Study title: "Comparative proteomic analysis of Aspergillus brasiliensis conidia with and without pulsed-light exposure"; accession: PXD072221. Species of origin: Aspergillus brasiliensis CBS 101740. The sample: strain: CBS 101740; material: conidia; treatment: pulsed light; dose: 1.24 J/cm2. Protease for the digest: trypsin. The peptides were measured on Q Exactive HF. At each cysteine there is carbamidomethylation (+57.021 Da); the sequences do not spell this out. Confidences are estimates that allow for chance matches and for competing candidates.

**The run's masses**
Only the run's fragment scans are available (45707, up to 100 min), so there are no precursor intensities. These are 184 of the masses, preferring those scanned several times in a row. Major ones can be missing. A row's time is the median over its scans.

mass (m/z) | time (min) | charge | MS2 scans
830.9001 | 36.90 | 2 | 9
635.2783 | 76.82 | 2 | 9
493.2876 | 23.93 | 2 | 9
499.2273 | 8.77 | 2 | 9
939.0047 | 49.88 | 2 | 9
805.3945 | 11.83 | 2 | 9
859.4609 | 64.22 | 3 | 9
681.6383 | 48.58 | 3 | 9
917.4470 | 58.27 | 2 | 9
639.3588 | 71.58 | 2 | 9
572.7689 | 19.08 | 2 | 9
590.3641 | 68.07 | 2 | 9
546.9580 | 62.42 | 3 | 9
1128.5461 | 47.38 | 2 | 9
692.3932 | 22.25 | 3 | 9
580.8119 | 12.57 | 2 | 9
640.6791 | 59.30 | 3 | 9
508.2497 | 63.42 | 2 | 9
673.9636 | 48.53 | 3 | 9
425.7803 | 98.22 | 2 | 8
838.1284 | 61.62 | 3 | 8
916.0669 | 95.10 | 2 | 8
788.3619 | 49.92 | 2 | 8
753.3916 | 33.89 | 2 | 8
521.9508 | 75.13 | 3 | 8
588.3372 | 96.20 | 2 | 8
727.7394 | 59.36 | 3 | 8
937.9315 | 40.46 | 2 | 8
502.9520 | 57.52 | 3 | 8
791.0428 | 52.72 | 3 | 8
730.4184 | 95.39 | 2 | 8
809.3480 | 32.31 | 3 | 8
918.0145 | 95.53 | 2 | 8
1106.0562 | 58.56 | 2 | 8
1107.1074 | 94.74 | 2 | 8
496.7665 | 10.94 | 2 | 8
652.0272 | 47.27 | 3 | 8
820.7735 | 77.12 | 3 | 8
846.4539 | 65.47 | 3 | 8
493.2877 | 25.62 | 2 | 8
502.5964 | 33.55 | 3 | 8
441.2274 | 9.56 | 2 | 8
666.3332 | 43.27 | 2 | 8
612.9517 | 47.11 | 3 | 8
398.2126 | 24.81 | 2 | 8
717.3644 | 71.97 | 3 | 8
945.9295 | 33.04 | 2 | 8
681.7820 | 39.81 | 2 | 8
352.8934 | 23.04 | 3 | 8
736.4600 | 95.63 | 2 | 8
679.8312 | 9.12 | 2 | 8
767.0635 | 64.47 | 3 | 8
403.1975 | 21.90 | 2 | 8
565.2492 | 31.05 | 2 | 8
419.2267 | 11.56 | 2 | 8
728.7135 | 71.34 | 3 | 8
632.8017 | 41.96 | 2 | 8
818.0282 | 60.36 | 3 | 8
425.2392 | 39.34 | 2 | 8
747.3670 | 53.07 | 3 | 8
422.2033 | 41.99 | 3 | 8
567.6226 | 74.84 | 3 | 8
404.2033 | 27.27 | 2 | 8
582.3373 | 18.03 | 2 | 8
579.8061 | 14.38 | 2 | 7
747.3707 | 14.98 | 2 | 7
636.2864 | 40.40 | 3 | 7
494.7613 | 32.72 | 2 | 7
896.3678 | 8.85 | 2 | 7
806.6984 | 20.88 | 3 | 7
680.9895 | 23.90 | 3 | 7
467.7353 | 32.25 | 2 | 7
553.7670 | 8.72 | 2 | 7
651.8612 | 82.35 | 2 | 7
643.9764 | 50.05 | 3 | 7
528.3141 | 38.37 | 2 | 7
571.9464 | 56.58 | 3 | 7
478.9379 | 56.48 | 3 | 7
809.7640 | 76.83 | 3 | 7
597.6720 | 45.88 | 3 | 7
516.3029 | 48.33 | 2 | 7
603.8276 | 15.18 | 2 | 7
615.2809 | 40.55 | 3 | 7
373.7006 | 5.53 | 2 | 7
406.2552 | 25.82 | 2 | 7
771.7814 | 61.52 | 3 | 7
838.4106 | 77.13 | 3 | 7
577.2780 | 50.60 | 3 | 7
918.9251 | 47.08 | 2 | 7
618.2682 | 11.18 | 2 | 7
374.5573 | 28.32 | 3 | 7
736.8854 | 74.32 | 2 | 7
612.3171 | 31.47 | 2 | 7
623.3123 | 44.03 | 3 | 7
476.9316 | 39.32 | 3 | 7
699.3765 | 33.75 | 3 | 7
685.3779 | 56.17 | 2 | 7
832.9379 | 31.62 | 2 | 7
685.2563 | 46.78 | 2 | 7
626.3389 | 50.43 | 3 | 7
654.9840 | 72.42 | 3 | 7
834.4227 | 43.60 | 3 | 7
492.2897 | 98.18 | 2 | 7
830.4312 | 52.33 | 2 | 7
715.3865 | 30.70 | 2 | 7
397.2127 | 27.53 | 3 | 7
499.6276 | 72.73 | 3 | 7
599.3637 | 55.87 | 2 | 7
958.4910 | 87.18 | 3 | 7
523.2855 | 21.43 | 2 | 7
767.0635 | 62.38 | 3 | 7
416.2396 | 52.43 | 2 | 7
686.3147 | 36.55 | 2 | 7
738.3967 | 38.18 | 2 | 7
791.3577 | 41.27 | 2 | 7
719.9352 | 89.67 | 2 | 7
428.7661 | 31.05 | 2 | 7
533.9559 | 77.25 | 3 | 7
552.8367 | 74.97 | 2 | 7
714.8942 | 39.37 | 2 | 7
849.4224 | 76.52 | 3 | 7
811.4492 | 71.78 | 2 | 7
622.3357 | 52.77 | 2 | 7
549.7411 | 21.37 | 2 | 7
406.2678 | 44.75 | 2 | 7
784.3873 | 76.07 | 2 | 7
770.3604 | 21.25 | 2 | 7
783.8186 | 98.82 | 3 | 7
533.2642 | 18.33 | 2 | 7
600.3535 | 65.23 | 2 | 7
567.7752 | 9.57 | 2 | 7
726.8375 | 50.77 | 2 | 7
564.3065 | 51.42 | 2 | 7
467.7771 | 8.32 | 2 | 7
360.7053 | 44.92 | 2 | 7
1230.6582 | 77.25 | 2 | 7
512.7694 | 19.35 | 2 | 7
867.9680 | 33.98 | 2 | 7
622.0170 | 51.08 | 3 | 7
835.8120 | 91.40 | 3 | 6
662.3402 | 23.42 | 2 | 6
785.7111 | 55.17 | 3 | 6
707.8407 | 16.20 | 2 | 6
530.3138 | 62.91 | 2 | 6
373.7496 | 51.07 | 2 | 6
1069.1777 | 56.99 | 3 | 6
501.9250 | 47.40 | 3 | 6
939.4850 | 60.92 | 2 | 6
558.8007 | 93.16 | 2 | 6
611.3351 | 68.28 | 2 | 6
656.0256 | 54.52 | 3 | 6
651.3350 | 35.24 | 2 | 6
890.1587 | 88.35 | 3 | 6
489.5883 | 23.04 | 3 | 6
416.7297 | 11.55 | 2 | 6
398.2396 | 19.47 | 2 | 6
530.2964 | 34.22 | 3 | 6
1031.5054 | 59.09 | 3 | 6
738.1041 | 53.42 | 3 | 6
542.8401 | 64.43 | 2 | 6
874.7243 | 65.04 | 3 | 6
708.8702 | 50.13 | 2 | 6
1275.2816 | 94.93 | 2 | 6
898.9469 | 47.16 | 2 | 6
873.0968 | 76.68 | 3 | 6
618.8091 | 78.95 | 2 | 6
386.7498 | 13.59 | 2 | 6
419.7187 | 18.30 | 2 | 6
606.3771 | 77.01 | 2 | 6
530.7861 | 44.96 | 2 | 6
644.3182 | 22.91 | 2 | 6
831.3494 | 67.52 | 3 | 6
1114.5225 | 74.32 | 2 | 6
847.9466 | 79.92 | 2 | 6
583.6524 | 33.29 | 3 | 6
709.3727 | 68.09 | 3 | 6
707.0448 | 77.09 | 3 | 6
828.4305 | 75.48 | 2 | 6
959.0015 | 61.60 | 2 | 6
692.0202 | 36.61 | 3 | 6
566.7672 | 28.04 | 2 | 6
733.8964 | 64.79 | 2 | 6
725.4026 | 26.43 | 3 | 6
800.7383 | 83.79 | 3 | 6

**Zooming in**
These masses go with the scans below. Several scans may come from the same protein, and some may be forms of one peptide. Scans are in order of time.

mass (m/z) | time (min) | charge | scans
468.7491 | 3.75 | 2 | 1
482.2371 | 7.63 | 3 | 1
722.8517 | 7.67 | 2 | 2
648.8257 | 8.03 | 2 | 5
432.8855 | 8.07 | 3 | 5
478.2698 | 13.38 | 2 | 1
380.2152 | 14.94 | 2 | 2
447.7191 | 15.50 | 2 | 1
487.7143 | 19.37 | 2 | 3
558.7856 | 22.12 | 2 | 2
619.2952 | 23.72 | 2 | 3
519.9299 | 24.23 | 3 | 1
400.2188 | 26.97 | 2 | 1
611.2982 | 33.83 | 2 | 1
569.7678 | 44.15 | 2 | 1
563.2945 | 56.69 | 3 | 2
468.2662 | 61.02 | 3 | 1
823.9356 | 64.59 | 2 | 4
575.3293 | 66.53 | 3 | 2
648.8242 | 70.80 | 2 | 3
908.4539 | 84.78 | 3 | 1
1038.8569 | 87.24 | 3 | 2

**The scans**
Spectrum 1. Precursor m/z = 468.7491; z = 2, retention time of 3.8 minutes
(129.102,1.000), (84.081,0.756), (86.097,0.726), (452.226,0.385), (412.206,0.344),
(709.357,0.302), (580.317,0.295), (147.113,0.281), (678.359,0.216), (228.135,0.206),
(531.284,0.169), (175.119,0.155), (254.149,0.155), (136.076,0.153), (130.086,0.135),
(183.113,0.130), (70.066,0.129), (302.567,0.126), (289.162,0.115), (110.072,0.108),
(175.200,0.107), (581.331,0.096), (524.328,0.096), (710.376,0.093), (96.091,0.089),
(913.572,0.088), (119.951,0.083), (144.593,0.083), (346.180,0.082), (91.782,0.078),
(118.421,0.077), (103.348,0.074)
Best match: LNEKYNR - 0.99
Ions assigned:
ion	m/z
y1	175.12
y2	289.16
y3	452.23
y4	580.32
y5	709.36
y6++	412.21
b2	228.14
y5-H2O++	346.18
imm K-NH3	84.08
imm L/I	86.10
imm Y	136.08

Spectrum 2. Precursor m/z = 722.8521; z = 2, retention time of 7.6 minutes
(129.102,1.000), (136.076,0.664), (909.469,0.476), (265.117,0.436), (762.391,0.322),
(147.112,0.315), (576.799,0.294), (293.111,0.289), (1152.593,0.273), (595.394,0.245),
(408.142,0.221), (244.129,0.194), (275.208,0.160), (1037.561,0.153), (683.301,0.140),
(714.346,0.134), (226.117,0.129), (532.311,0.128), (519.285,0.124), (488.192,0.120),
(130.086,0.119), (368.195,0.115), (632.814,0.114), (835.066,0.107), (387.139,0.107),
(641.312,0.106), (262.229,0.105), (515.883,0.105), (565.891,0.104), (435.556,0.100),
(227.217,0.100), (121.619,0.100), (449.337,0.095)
Best match: YEDKFTEQEKK - 0.99
Ions assigned:
ion	m/z
y1	147.11
y2	275.21
y4	532.31
y6	762.39
y7	909.47
y8	1037.56
y8++	519.29
y9	1152.59
y9++	576.80
y10++	641.31
b2	293.11
b3	408.14
b5	683.30
y1-H2O	129.10
y1-NH3	130.09
y10-NH3++	632.81
a2	265.12
precursor-NH3++	714.35
int(DK)	244.13
imm Y	136.08

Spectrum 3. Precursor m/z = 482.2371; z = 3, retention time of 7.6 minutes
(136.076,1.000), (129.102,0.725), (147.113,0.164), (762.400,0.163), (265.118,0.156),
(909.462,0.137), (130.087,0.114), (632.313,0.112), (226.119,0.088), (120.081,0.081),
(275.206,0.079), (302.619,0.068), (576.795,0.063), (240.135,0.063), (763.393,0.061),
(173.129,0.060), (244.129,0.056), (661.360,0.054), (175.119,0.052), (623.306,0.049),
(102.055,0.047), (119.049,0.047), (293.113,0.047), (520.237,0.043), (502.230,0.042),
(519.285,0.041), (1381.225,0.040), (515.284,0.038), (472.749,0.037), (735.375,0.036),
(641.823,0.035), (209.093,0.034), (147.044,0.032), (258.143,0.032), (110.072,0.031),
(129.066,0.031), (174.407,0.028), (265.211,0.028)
The same neutral mass as scan 2, at another charge and at about the same time. Recurring here: that scan's b2, y1, y2, y6, y7, y8++ and y9++.
Best match: YEDKFTEQEKK - 0.99
Ions assigned:
ion	m/z
y1	147.11
y2	275.21
y5	661.36
y6	762.40
y7	909.46
y8++	519.29
y9++	576.80
b2	293.11
y1-H2O	129.10
y1-NH3	130.09
y4-NH3	515.28
y4-NH3++	258.14
y10-H2O++	632.31
a2	265.12
int(DK)	244.13
int(EDKF)	520.24
imm E	102.06
imm F	120.08
imm Y	136.08

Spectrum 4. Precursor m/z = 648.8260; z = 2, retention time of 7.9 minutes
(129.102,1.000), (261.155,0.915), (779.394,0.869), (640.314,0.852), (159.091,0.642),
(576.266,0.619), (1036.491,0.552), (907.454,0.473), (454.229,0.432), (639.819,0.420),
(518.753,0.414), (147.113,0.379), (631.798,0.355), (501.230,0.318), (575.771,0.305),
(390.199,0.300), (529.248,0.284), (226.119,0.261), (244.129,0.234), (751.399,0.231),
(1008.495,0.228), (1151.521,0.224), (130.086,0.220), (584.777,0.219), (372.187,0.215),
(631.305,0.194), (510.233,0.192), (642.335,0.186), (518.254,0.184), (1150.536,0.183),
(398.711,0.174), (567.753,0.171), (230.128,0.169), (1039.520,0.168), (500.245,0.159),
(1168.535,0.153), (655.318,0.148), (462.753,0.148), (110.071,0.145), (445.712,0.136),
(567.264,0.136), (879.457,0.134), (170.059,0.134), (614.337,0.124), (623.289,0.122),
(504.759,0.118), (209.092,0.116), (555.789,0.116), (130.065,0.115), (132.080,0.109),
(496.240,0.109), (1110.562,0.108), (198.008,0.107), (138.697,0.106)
Best match: WADRLHQENK - 0.99
Ions assigned:
ion	m/z
y1	147.11
y2	261.16
y3	390.20
y4	518.25
y5	655.32
y7++	462.75
y8	1039.52
y9	1110.56
y9++	555.79
b4	529.25
b5	642.34
b6	779.39
b7	907.45
b7++	454.23
b8	1036.49
b8++	518.75
b9	1150.54
b9++	575.77
y1-H2O	129.10
y1-NH3	130.09
y2-NH3	244.13
y3-H2O	372.19
y4-H2O	500.25
y4-NH3	501.23
b7-NH3++	445.71
b8-NH3++	510.23
b9-NH3++	567.26
a2	230.13
a5	614.34
a6	751.40
a7	879.46
a8	1008.50
precursor-H2O++	639.82
precursor-NH3++	640.31
imm H	110.07
imm W	159.09

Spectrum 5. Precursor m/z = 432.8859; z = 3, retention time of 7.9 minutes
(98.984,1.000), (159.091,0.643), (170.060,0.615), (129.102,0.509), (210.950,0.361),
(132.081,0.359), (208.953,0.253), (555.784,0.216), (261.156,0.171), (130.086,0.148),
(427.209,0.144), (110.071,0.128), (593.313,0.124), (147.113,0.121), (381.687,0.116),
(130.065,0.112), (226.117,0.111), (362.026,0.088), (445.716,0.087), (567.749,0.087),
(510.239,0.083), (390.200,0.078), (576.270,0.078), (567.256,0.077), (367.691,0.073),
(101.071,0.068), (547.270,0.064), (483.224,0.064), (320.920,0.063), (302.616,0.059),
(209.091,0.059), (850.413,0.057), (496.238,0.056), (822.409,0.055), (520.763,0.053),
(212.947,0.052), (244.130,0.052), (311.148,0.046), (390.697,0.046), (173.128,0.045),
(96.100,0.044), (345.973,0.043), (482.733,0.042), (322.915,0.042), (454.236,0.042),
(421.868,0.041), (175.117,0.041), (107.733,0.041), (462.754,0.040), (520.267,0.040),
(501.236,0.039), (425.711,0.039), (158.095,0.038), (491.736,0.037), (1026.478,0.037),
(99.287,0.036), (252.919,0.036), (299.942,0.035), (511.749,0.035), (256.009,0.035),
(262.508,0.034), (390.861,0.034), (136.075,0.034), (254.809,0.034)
Same neutral mass as scan 4, at another charge and at about the same time. Shared peaks include scan 4's b7++, y1, y2, y3, y7++ and y9++.
Best match: WADRLHQENK - 0.99
Ions assigned:
ion	m/z
y1	147.11
y2	261.16
y3	390.20
y7++	462.75
y8++	520.27
y9++	555.78
b7++	454.24
y1-H2O	129.10
y1-NH3	130.09
y2-NH3	244.13
y4-NH3	501.24
y8-NH3++	511.75
y9-NH3++	547.27
b6-NH3++	381.69
b7-NH3++	445.72
b8-NH3++	510.24
b9-NH3++	567.26
precursor-NH3+++	427.21
imm Q	101.07
imm H	110.07
imm W	159.09

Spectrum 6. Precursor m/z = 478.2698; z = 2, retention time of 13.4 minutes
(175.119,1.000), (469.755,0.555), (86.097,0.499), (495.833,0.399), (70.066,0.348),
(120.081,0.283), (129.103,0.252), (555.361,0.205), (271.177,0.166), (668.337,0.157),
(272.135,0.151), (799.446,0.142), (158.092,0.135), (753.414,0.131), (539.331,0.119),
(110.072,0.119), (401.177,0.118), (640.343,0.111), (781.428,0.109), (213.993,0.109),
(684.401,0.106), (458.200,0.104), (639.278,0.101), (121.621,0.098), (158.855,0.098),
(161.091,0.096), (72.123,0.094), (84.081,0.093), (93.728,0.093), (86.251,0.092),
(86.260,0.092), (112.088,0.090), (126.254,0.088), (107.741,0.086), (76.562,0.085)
Best match: RDEGPILR - 0.99
Ions assigned:
ion	m/z
y1	175.12
y5	555.36
y6	684.40
b2	272.14
b3	401.18
b4	458.20
b6	668.34
b7	781.43
y1-NH3	158.09
y2-NH3	271.18
a6	640.34
precursor-NH3++	469.76
imm P	70.07
imm L/I	86.10
imm R-NH3	112.09

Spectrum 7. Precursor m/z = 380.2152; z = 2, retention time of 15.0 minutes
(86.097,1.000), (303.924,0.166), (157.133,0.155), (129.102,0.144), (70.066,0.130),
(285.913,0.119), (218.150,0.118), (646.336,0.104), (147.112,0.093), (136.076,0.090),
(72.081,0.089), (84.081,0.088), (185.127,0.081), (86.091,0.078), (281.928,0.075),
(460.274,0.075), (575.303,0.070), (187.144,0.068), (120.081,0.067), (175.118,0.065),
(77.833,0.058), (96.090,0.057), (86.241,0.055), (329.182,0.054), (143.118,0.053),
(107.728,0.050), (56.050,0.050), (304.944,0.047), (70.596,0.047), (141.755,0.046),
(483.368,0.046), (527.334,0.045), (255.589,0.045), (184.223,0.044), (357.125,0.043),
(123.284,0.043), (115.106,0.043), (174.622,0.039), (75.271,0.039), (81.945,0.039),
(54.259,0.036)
Best match: LADIEAK - 0.98
Ions assigned:
ion	m/z
y1	147.11
y2	218.15
y4	460.27
y5	575.30
y6	646.34
b2	185.13
y1-H2O	129.10
y3-H2O	329.18
a2	157.13
imm K-NH3	84.08
imm L/I	86.10

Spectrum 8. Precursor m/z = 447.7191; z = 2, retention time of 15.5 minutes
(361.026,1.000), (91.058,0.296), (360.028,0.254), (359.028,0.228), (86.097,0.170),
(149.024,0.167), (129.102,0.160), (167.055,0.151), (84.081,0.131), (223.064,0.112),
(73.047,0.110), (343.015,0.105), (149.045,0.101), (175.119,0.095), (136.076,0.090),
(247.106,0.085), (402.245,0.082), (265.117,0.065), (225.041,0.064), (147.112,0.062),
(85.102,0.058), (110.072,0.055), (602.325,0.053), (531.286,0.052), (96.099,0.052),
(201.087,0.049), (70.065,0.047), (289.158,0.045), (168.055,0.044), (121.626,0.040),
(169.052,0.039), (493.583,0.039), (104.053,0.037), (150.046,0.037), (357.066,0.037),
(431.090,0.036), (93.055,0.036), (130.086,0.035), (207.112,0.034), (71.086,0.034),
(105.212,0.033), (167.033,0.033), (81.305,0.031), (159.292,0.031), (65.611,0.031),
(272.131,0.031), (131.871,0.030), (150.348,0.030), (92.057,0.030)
Best match: EYAEINR - 0.90
Ions assigned:
ion	m/z
y1	175.12
y2	289.16
y3	402.25
y4	531.29
y5	602.33
y2-NH3	272.13
a2	265.12
imm L/I	86.10
imm Y	136.08

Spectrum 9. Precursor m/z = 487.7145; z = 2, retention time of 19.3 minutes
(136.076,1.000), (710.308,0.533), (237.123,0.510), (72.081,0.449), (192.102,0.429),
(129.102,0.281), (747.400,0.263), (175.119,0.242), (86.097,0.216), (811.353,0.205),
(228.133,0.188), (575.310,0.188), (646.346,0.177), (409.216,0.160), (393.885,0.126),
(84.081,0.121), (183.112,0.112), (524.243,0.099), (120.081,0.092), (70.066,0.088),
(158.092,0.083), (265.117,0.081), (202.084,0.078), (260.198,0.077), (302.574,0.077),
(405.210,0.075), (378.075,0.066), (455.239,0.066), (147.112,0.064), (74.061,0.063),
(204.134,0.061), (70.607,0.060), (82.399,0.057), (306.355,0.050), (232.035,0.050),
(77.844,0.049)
Best match: YTGEDFSR - 0.99
Ions assigned:
ion	m/z
y1	175.12
y3	409.22
y4	524.24
y6	710.31
y7	811.35
b2	265.12
y1-NH3	158.09
a2	237.12
imm T	74.06
imm F	120.08
imm Y	136.08

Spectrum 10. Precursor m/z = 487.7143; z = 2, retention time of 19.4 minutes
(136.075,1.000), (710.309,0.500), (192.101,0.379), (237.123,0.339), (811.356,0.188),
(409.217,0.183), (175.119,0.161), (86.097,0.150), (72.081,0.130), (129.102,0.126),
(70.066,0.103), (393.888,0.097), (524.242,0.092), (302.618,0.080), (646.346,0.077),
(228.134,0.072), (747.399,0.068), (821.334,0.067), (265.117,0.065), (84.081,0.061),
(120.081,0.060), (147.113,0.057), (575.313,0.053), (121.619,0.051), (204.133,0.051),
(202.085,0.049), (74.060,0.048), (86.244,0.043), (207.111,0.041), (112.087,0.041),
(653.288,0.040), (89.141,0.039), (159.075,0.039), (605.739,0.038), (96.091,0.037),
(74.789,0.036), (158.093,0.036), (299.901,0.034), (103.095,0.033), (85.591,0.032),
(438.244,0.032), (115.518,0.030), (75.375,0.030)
Same precursor as scan 9 and at about the same time. Shared peaks include that scan's b2, y1, y3, y4, y6 and y7.
Best match: YTGEDFSR - 0.99
Ions assigned:
ion	m/z
y1	175.12
y3	409.22
y4	524.24
y5	653.29
y6	710.31
y7	811.36
b2	265.12
y1-NH3	158.09
a2	237.12
int(TG)	159.08
imm T	74.06
imm R-NH3	112.09
imm F	120.08
imm Y	136.08

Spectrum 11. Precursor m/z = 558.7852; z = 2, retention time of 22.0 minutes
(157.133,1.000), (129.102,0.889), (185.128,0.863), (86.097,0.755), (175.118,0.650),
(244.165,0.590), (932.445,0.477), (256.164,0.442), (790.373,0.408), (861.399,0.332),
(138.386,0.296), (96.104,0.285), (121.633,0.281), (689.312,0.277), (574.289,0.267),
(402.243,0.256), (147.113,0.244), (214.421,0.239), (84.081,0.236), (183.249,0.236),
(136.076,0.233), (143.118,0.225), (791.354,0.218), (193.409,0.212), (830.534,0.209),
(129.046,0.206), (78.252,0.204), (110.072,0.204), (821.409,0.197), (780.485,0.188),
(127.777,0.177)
Best match: ALAATDGDLNR - 0.99
Ions assigned:
ion	m/z
y1	175.12
y3	402.24
y5	574.29
y6	689.31
y7	790.37
y8	861.40
y9	932.45
b2	185.13
b3	256.16
a2	157.13
imm L/I	86.10

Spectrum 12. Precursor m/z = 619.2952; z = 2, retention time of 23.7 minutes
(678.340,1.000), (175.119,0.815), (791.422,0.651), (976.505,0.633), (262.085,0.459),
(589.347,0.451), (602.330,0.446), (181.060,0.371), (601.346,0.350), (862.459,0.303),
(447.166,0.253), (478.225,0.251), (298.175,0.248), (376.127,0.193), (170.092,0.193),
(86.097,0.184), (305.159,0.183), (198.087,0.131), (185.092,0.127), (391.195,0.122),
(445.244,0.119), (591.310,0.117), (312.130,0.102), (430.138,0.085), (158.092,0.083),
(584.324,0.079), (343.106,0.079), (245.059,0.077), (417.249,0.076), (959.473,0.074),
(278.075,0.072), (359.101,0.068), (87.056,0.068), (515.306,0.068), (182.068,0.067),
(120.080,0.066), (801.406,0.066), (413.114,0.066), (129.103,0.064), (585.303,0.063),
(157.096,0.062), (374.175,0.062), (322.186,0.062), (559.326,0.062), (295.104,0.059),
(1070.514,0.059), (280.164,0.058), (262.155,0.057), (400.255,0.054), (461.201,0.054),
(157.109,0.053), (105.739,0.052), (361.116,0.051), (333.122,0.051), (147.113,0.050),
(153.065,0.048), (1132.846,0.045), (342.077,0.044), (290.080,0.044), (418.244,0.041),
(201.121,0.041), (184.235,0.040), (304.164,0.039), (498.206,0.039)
Best match: NM(ox)NAISLSSER - 0.99
Ions assigned:
ion	m/z
y1	175.12
y2	304.16
y3	391.20
y4	478.23
y5	591.31
y6	678.34
y7	791.42
y8	862.46
y9	976.51
b2	262.09
b3	376.13
b4	447.17
y1-H2O	157.11
y1-NH3	158.09
y4-NH3	461.20
y9-NH3	959.47
b2-CH4SO	198.09
b2-NH3	245.06
b3-CH4SO	312.13
b3-NH3	359.10
b4-NH3	430.14
a1	87.06
int(IS)	201.12
int(M(ox)NA)	333.12
imm L/I	86.10

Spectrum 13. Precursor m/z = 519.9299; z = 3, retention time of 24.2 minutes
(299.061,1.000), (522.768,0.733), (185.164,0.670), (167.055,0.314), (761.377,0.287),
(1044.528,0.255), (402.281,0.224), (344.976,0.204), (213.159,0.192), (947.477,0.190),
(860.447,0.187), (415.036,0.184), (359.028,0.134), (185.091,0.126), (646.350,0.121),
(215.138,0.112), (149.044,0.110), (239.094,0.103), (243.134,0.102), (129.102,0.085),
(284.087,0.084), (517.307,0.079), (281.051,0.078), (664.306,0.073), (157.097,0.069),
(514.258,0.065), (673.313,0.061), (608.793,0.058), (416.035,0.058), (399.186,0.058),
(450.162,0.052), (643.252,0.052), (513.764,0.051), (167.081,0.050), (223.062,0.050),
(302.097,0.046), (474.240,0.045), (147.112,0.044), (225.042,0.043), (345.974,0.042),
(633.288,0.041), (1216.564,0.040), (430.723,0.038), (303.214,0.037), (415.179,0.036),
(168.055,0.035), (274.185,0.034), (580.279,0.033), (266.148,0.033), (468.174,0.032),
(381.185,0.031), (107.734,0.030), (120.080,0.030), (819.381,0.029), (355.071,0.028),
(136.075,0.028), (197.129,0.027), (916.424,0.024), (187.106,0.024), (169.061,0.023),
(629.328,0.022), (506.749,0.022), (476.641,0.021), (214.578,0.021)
Best match: VLEGDPSVDEDVRK - 0.99
Ions assigned:
ion	m/z
y1	147.11
y2	303.21
y3	402.28
y4	517.31
y5	646.35
y6	761.38
y7	860.45
y7++	430.72
y8	947.48
y8++	474.24
y9	1044.53
y9++	522.77
y10++	580.28
y11++	608.79
y12++	673.31
b2	213.16
y1-H2O	129.10
y5-NH3	629.33
y9-H2O++	513.76
y12-H2O++	664.31
a2	185.16
int(PS-CO)	157.10
int(PS-H2O)	167.08
int(PS)	185.09
int(SV)	187.11
int(LE-CO)	215.14
int(LE)	243.13
int(EGD-H2O)	284.09
int(EGD)	302.10
int(DPSV)	399.19
int(LEGD)	415.18
int(PSVDED)	643.25

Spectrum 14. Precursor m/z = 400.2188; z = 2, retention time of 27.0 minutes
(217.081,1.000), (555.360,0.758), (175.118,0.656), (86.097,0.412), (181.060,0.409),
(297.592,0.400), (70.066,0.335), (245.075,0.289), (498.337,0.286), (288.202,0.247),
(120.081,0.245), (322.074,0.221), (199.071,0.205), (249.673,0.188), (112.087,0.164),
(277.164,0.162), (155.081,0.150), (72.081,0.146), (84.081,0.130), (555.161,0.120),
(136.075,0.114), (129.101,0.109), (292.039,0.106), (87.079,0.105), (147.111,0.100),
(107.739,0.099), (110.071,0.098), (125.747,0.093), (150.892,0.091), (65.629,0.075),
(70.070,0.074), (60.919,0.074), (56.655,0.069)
Relative to scan 6, the neutral mass is about 156.10 Da lighter. Recurring here: scan 6's y1 and y5. Shifted by that mass: that scan's b3 to 245.08 (b2 here).
Best match: DEGPILR - 0.85 / other - 0.15
Ions assigned:
ion	m/z
y1	175.12
y2	288.20
y4	498.34
y4++	249.67
y5	555.36
b2	245.08
a2	217.08
int(GP)	155.08
imm P	70.07
imm L/I	86.10
imm R-NH3	112.09

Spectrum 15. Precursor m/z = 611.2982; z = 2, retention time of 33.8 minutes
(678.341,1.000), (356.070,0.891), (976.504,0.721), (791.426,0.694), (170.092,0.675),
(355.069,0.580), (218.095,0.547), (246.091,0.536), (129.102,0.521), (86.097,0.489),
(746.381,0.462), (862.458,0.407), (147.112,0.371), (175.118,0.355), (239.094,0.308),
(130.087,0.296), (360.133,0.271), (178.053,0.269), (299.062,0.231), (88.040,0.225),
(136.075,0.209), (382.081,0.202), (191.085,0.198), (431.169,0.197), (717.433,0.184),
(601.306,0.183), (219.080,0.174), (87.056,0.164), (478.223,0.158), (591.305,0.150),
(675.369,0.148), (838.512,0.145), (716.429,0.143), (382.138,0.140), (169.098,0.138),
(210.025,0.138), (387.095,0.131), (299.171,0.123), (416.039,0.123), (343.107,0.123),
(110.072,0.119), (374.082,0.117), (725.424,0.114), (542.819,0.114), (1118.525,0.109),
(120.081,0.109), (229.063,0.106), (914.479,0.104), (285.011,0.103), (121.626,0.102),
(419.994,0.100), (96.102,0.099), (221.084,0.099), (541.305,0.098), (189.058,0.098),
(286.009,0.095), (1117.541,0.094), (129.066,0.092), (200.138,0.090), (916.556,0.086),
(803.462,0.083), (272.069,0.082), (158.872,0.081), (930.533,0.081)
Compared with scan 12, the neutral mass is about 15.99 Da lighter. Recurring here: scan 12's y1, y4, y5, y6, y7, y8 and y9. Shifted by that mass: scan 12's b2 to 246.09, b3 to 360.13, b4 to 431.17.
Best match: NMNAISLSSER - 0.99
Ions assigned:
ion	m/z
y1	175.12
y4	478.22
y5	591.31
y6	678.34
y7	791.43
y8	862.46
y9	976.50
b2	246.09
b3	360.13
b4	431.17
b2-NH3	229.06
b3-NH3	343.11
a1	87.06
a2	218.10
int(NAI)	299.17
imm L/I	86.10

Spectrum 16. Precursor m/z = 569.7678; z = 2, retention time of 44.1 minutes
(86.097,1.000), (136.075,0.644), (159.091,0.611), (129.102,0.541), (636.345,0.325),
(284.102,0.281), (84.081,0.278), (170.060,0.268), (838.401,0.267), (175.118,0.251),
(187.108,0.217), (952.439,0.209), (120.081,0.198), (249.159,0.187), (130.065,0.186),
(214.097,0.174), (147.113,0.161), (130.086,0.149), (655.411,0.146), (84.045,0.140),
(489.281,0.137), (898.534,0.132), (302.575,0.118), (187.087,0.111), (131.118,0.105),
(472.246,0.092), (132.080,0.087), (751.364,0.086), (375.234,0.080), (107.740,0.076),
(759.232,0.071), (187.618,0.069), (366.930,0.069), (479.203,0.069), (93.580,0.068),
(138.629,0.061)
Best match: WNSDFNSLR - 0.99
Ions assigned:
ion	m/z
y1	175.12
y3	375.23
y4	489.28
y5	636.35
y6	751.36
y7	838.40
y8	952.44
y4-NH3	472.25
b2-NH3	284.10
imm L/I	86.10
imm F	120.08
imm W	159.09

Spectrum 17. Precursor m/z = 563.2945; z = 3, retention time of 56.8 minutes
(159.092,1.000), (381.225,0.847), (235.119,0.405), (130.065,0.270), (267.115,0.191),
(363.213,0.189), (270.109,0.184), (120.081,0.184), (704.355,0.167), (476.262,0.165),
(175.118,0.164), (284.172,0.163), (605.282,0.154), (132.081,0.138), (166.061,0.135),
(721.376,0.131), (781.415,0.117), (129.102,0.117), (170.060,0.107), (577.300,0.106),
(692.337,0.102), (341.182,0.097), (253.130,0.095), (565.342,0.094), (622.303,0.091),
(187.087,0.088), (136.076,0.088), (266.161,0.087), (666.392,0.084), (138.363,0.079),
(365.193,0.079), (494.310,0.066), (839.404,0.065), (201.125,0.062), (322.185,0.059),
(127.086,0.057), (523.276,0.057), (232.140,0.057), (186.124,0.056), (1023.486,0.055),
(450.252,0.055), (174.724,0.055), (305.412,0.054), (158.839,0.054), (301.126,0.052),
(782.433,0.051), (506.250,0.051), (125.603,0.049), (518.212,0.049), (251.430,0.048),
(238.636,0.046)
Best match: WNLHAVWDTAIPHK - 0.99
Ions assigned:
ion	m/z
y2	284.17
y3	381.23
y4	494.31
y5	565.34
y6	666.39
y7	781.42
b2	301.13
b5	622.30
b6	721.38
y1-H2O	129.10
y2-H2O	266.16
y3-H2O	363.21
b5-NH3	605.28
b6-NH3	704.36
int(PH)	235.12
int(LHA)	322.19
int(NLH)	365.19
imm W	159.09

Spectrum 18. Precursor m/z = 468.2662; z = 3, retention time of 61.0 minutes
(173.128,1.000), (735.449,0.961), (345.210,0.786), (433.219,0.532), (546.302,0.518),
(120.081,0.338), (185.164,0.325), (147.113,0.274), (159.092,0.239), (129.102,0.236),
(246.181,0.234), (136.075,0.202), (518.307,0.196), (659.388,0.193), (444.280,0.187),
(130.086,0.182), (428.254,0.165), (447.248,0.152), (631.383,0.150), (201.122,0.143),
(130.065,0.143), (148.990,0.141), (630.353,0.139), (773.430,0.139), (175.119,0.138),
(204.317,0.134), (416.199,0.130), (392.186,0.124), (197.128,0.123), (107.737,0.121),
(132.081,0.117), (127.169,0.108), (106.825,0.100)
Best match: RFELINWVPTK - 0.99
Ions assigned:
ion	m/z
y1	147.11
y3	345.21
y4	444.28
y5	630.35
b3	433.22
b4	546.30
b5	659.39
b6	773.43
y1-H2O	129.10
y1-NH3	130.09
b3-NH3	416.20
a4	518.31
int(VP)	197.13
imm F	120.08
imm W	159.09

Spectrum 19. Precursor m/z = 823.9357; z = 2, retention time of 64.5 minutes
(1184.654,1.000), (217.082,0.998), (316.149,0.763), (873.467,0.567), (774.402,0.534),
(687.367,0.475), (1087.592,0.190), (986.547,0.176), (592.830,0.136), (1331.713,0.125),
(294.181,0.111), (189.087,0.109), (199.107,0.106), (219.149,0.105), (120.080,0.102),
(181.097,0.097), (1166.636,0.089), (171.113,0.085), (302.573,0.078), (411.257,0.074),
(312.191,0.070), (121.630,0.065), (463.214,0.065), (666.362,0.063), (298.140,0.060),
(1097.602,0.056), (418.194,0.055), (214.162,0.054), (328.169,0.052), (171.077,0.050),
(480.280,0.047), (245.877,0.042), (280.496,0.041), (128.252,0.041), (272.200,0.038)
Best match: SEVFPTIVSPSDQLK - 0.99
Ions assigned:
ion	m/z
y6	687.37
y9	986.55
y10	1087.59
y11	1184.65
y11++	592.83
y12	1331.71
y12++	666.36
b2	217.08
b3	316.15
b4	463.21
b7	774.40
b8	873.47
y11-H2O	1166.64
b3-H2O	298.14
a2	189.09
int(PT-CO)	171.11
int(PT-H2O)	181.10
int(PT)	199.11
int(PTI-H2O)	294.18
int(PTI)	312.19
int(PTIV)	411.26
imm F	120.08

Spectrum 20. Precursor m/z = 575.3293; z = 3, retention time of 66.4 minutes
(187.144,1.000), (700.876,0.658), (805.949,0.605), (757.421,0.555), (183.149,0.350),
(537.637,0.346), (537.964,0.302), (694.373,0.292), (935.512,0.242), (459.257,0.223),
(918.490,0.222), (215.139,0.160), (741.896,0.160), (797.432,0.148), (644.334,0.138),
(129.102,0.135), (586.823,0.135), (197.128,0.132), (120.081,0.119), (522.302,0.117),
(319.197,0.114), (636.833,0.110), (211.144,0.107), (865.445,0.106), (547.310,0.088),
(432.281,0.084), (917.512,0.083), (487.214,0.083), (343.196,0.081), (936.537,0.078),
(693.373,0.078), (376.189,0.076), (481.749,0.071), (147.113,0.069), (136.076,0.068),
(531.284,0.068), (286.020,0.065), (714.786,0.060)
Best match: IPILDELRDRLNEK - 0.99
Ions assigned:
ion	m/z
y1	147.11
y8++	522.30
y9++	586.82
y10++	644.33
y11++	700.88
y12++	757.42
y13++	805.95
y13+++	537.64
b2	211.14
y1-H2O	129.10
y13-NH3++	797.43
a2	183.15

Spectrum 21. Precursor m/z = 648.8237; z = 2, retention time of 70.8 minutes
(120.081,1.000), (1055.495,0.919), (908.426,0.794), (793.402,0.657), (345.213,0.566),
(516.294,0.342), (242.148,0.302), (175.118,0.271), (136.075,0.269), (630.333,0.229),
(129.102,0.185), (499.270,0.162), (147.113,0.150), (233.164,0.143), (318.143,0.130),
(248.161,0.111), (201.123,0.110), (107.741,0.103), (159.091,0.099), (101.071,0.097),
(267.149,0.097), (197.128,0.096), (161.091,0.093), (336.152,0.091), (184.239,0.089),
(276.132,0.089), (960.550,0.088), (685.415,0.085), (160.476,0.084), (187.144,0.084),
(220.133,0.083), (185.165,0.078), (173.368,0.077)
Best match: GAIFDYNPLMR - 0.99
Ions assigned:
ion	m/z
y1	175.12
y4	516.29
y5	630.33
y6	793.40
y7	908.43
y8	1055.50
b3	242.15
y4-NH3	499.27
a2	101.07
imm F	120.08
imm Y	136.08

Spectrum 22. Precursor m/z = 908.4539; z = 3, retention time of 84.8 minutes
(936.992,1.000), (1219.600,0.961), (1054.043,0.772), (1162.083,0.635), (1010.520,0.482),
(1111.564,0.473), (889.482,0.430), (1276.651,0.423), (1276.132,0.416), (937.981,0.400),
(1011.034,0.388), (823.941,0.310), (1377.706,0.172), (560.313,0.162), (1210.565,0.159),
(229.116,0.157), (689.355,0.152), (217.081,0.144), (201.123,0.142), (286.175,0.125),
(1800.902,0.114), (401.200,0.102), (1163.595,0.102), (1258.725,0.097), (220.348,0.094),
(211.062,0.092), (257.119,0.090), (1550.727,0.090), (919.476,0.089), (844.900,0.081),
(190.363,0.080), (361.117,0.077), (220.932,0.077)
Best match: TALDTDSFPELRPYLDSIEASLNR - 0.99
Ions assigned:
ion	m/z
y5	560.31
y6	689.36
y8	889.48
y12	1377.71
y14++	823.94
y16++	936.99
y17++	1010.52
y18++	1054.04
y19++	1111.56
y20++	1162.08
y21++	1219.60
y22++	1276.13
b3	286.18
b4	401.20
int(SI)	201.12
int(DT)	217.08
int(LD)	229.12

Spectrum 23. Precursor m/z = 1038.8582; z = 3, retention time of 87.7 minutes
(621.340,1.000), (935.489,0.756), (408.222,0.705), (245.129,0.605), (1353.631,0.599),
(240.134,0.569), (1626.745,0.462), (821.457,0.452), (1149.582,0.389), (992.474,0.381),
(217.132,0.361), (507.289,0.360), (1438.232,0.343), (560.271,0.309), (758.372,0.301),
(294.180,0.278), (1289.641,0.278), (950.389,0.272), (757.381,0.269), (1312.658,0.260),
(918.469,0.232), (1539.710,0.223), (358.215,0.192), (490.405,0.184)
Best match: ATVEFNLASVVPFISDAGM(ox)DVNTVNVNFK - 0.90
Ions assigned:
ion	m/z
y2	294.18
y3	408.22
y4	507.29
y5	621.34
y7	821.46
y8	935.49
y10	1149.58
y12	1353.63
y14	1539.71
y15	1626.75
y18++	992.47
y8-NH3	918.47
y12-CH4SO	1289.64
b7-H2O	757.38
b7-NH3	758.37
int(PF-CO)	217.13
int(PF)	245.13
int(PFISD)	560.27

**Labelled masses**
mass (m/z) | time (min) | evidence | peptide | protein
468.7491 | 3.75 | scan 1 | LNEKYNR | Uncharacterized protein (A0A1L9UUE7)
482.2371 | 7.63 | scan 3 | YEDKFTEQEKK | Uncharacterized protein (A0A1L9UUE7)
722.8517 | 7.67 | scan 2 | YEDKFTEQEKK | Uncharacterized protein (A0A1L9UUE7)
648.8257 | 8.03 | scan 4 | WADRLHQENK | Aspergillus nuclease S(1) (A0A1L9V2S2)
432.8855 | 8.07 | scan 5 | WADRLHQENK | Aspergillus nuclease S(1) (A0A1L9V2S2)
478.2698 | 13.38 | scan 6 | RDEGPILR | Uncharacterized protein (A0A1L9UUE7)
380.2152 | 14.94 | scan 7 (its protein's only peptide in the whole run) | LADIEAK | UBA domain-containing protein (A0A1L9UI70) (rests on one peptide)
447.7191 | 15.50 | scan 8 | EYAEINR | Uncharacterized protein (A0A1L9UUE7)
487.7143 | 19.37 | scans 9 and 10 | YTGEDFSR | Uncharacterized protein (A0A1L9UUE7)
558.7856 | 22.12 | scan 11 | ALAATDGDLNR | Ubiquitin carboxyl-terminal hydrolase (A0A1L9UV15)
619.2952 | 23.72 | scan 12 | NM(ox)NAISLSSER | Uncharacterized protein (A0A1L9UUE7)
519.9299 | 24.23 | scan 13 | VLEGDPSVDEDVRK | Uncharacterized protein (A0A1L9UUE7)
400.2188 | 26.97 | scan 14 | DEGPILR | Uncharacterized protein (A0A1L9UUE7)
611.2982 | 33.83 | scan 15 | NMNAISLSSER | Uncharacterized protein (A0A1L9UUE7)
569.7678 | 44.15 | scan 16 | WNSDFNSLR | Uncharacterized protein (A0A1L9UUE7)
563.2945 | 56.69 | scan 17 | WNLHAVWDTAIPHK | Aspergillus nuclease S(1) (A0A1L9V2S2)
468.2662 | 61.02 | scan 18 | RFELINWVPTK | Ubiquitin carboxyl-terminal hydrolase (A0A1L9UV15)
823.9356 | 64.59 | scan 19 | SEVFPTIVSPSDQLK | Uncharacterized protein (A0A1L9UUE7)
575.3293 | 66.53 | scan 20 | IPILDELRDRLNEK | Uncharacterized protein (A0A1L9UUE7)
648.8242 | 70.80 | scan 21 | GAIFDYNPLMR | Uncharacterized protein (A0A1L9UUE7)
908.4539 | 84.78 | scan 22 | TALDTDSFPELRPYLDSIEASLNR | Uncharacterized protein (A0A1L9UUE7)
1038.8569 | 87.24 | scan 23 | ATVEFNLASVVPFISDAGM(ox)DVNTVNVNFK | Uncharacterized protein (A0A1L9UUE7)

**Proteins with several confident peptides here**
- Scans 1, 2, 3, 6, 8, 9, 10, 12, 13, 14, 15, 16, 19, 20, 21, 22 and 23: 14 peptides of Uncharacterized protein (ASPBRDRAFT_193969, A0A1L9UUE7). These scans cover residues 37-45, 69-76, 267-290, 349-359, 572-594, 792-808, 828-856, 885-895, 1041-1051, 1070-1076 and 1191-1204 of its 1728 residues.
- Scans 4, 5 and 17: 2 peptides of Aspergillus nuclease S(1) (ASPBRDRAFT_167619, A0A1L9V2S2). These scans cover residues 173-186 and 206-215 of its 310 residues.
- Scans 11 and 18: 2 peptides of Ubiquitin carboxyl-terminal hydrolase (ASPBRDRAFT_191639, A0A1L9UV15). These scans cover residues 534-544 and 668-678 of its 780 residues.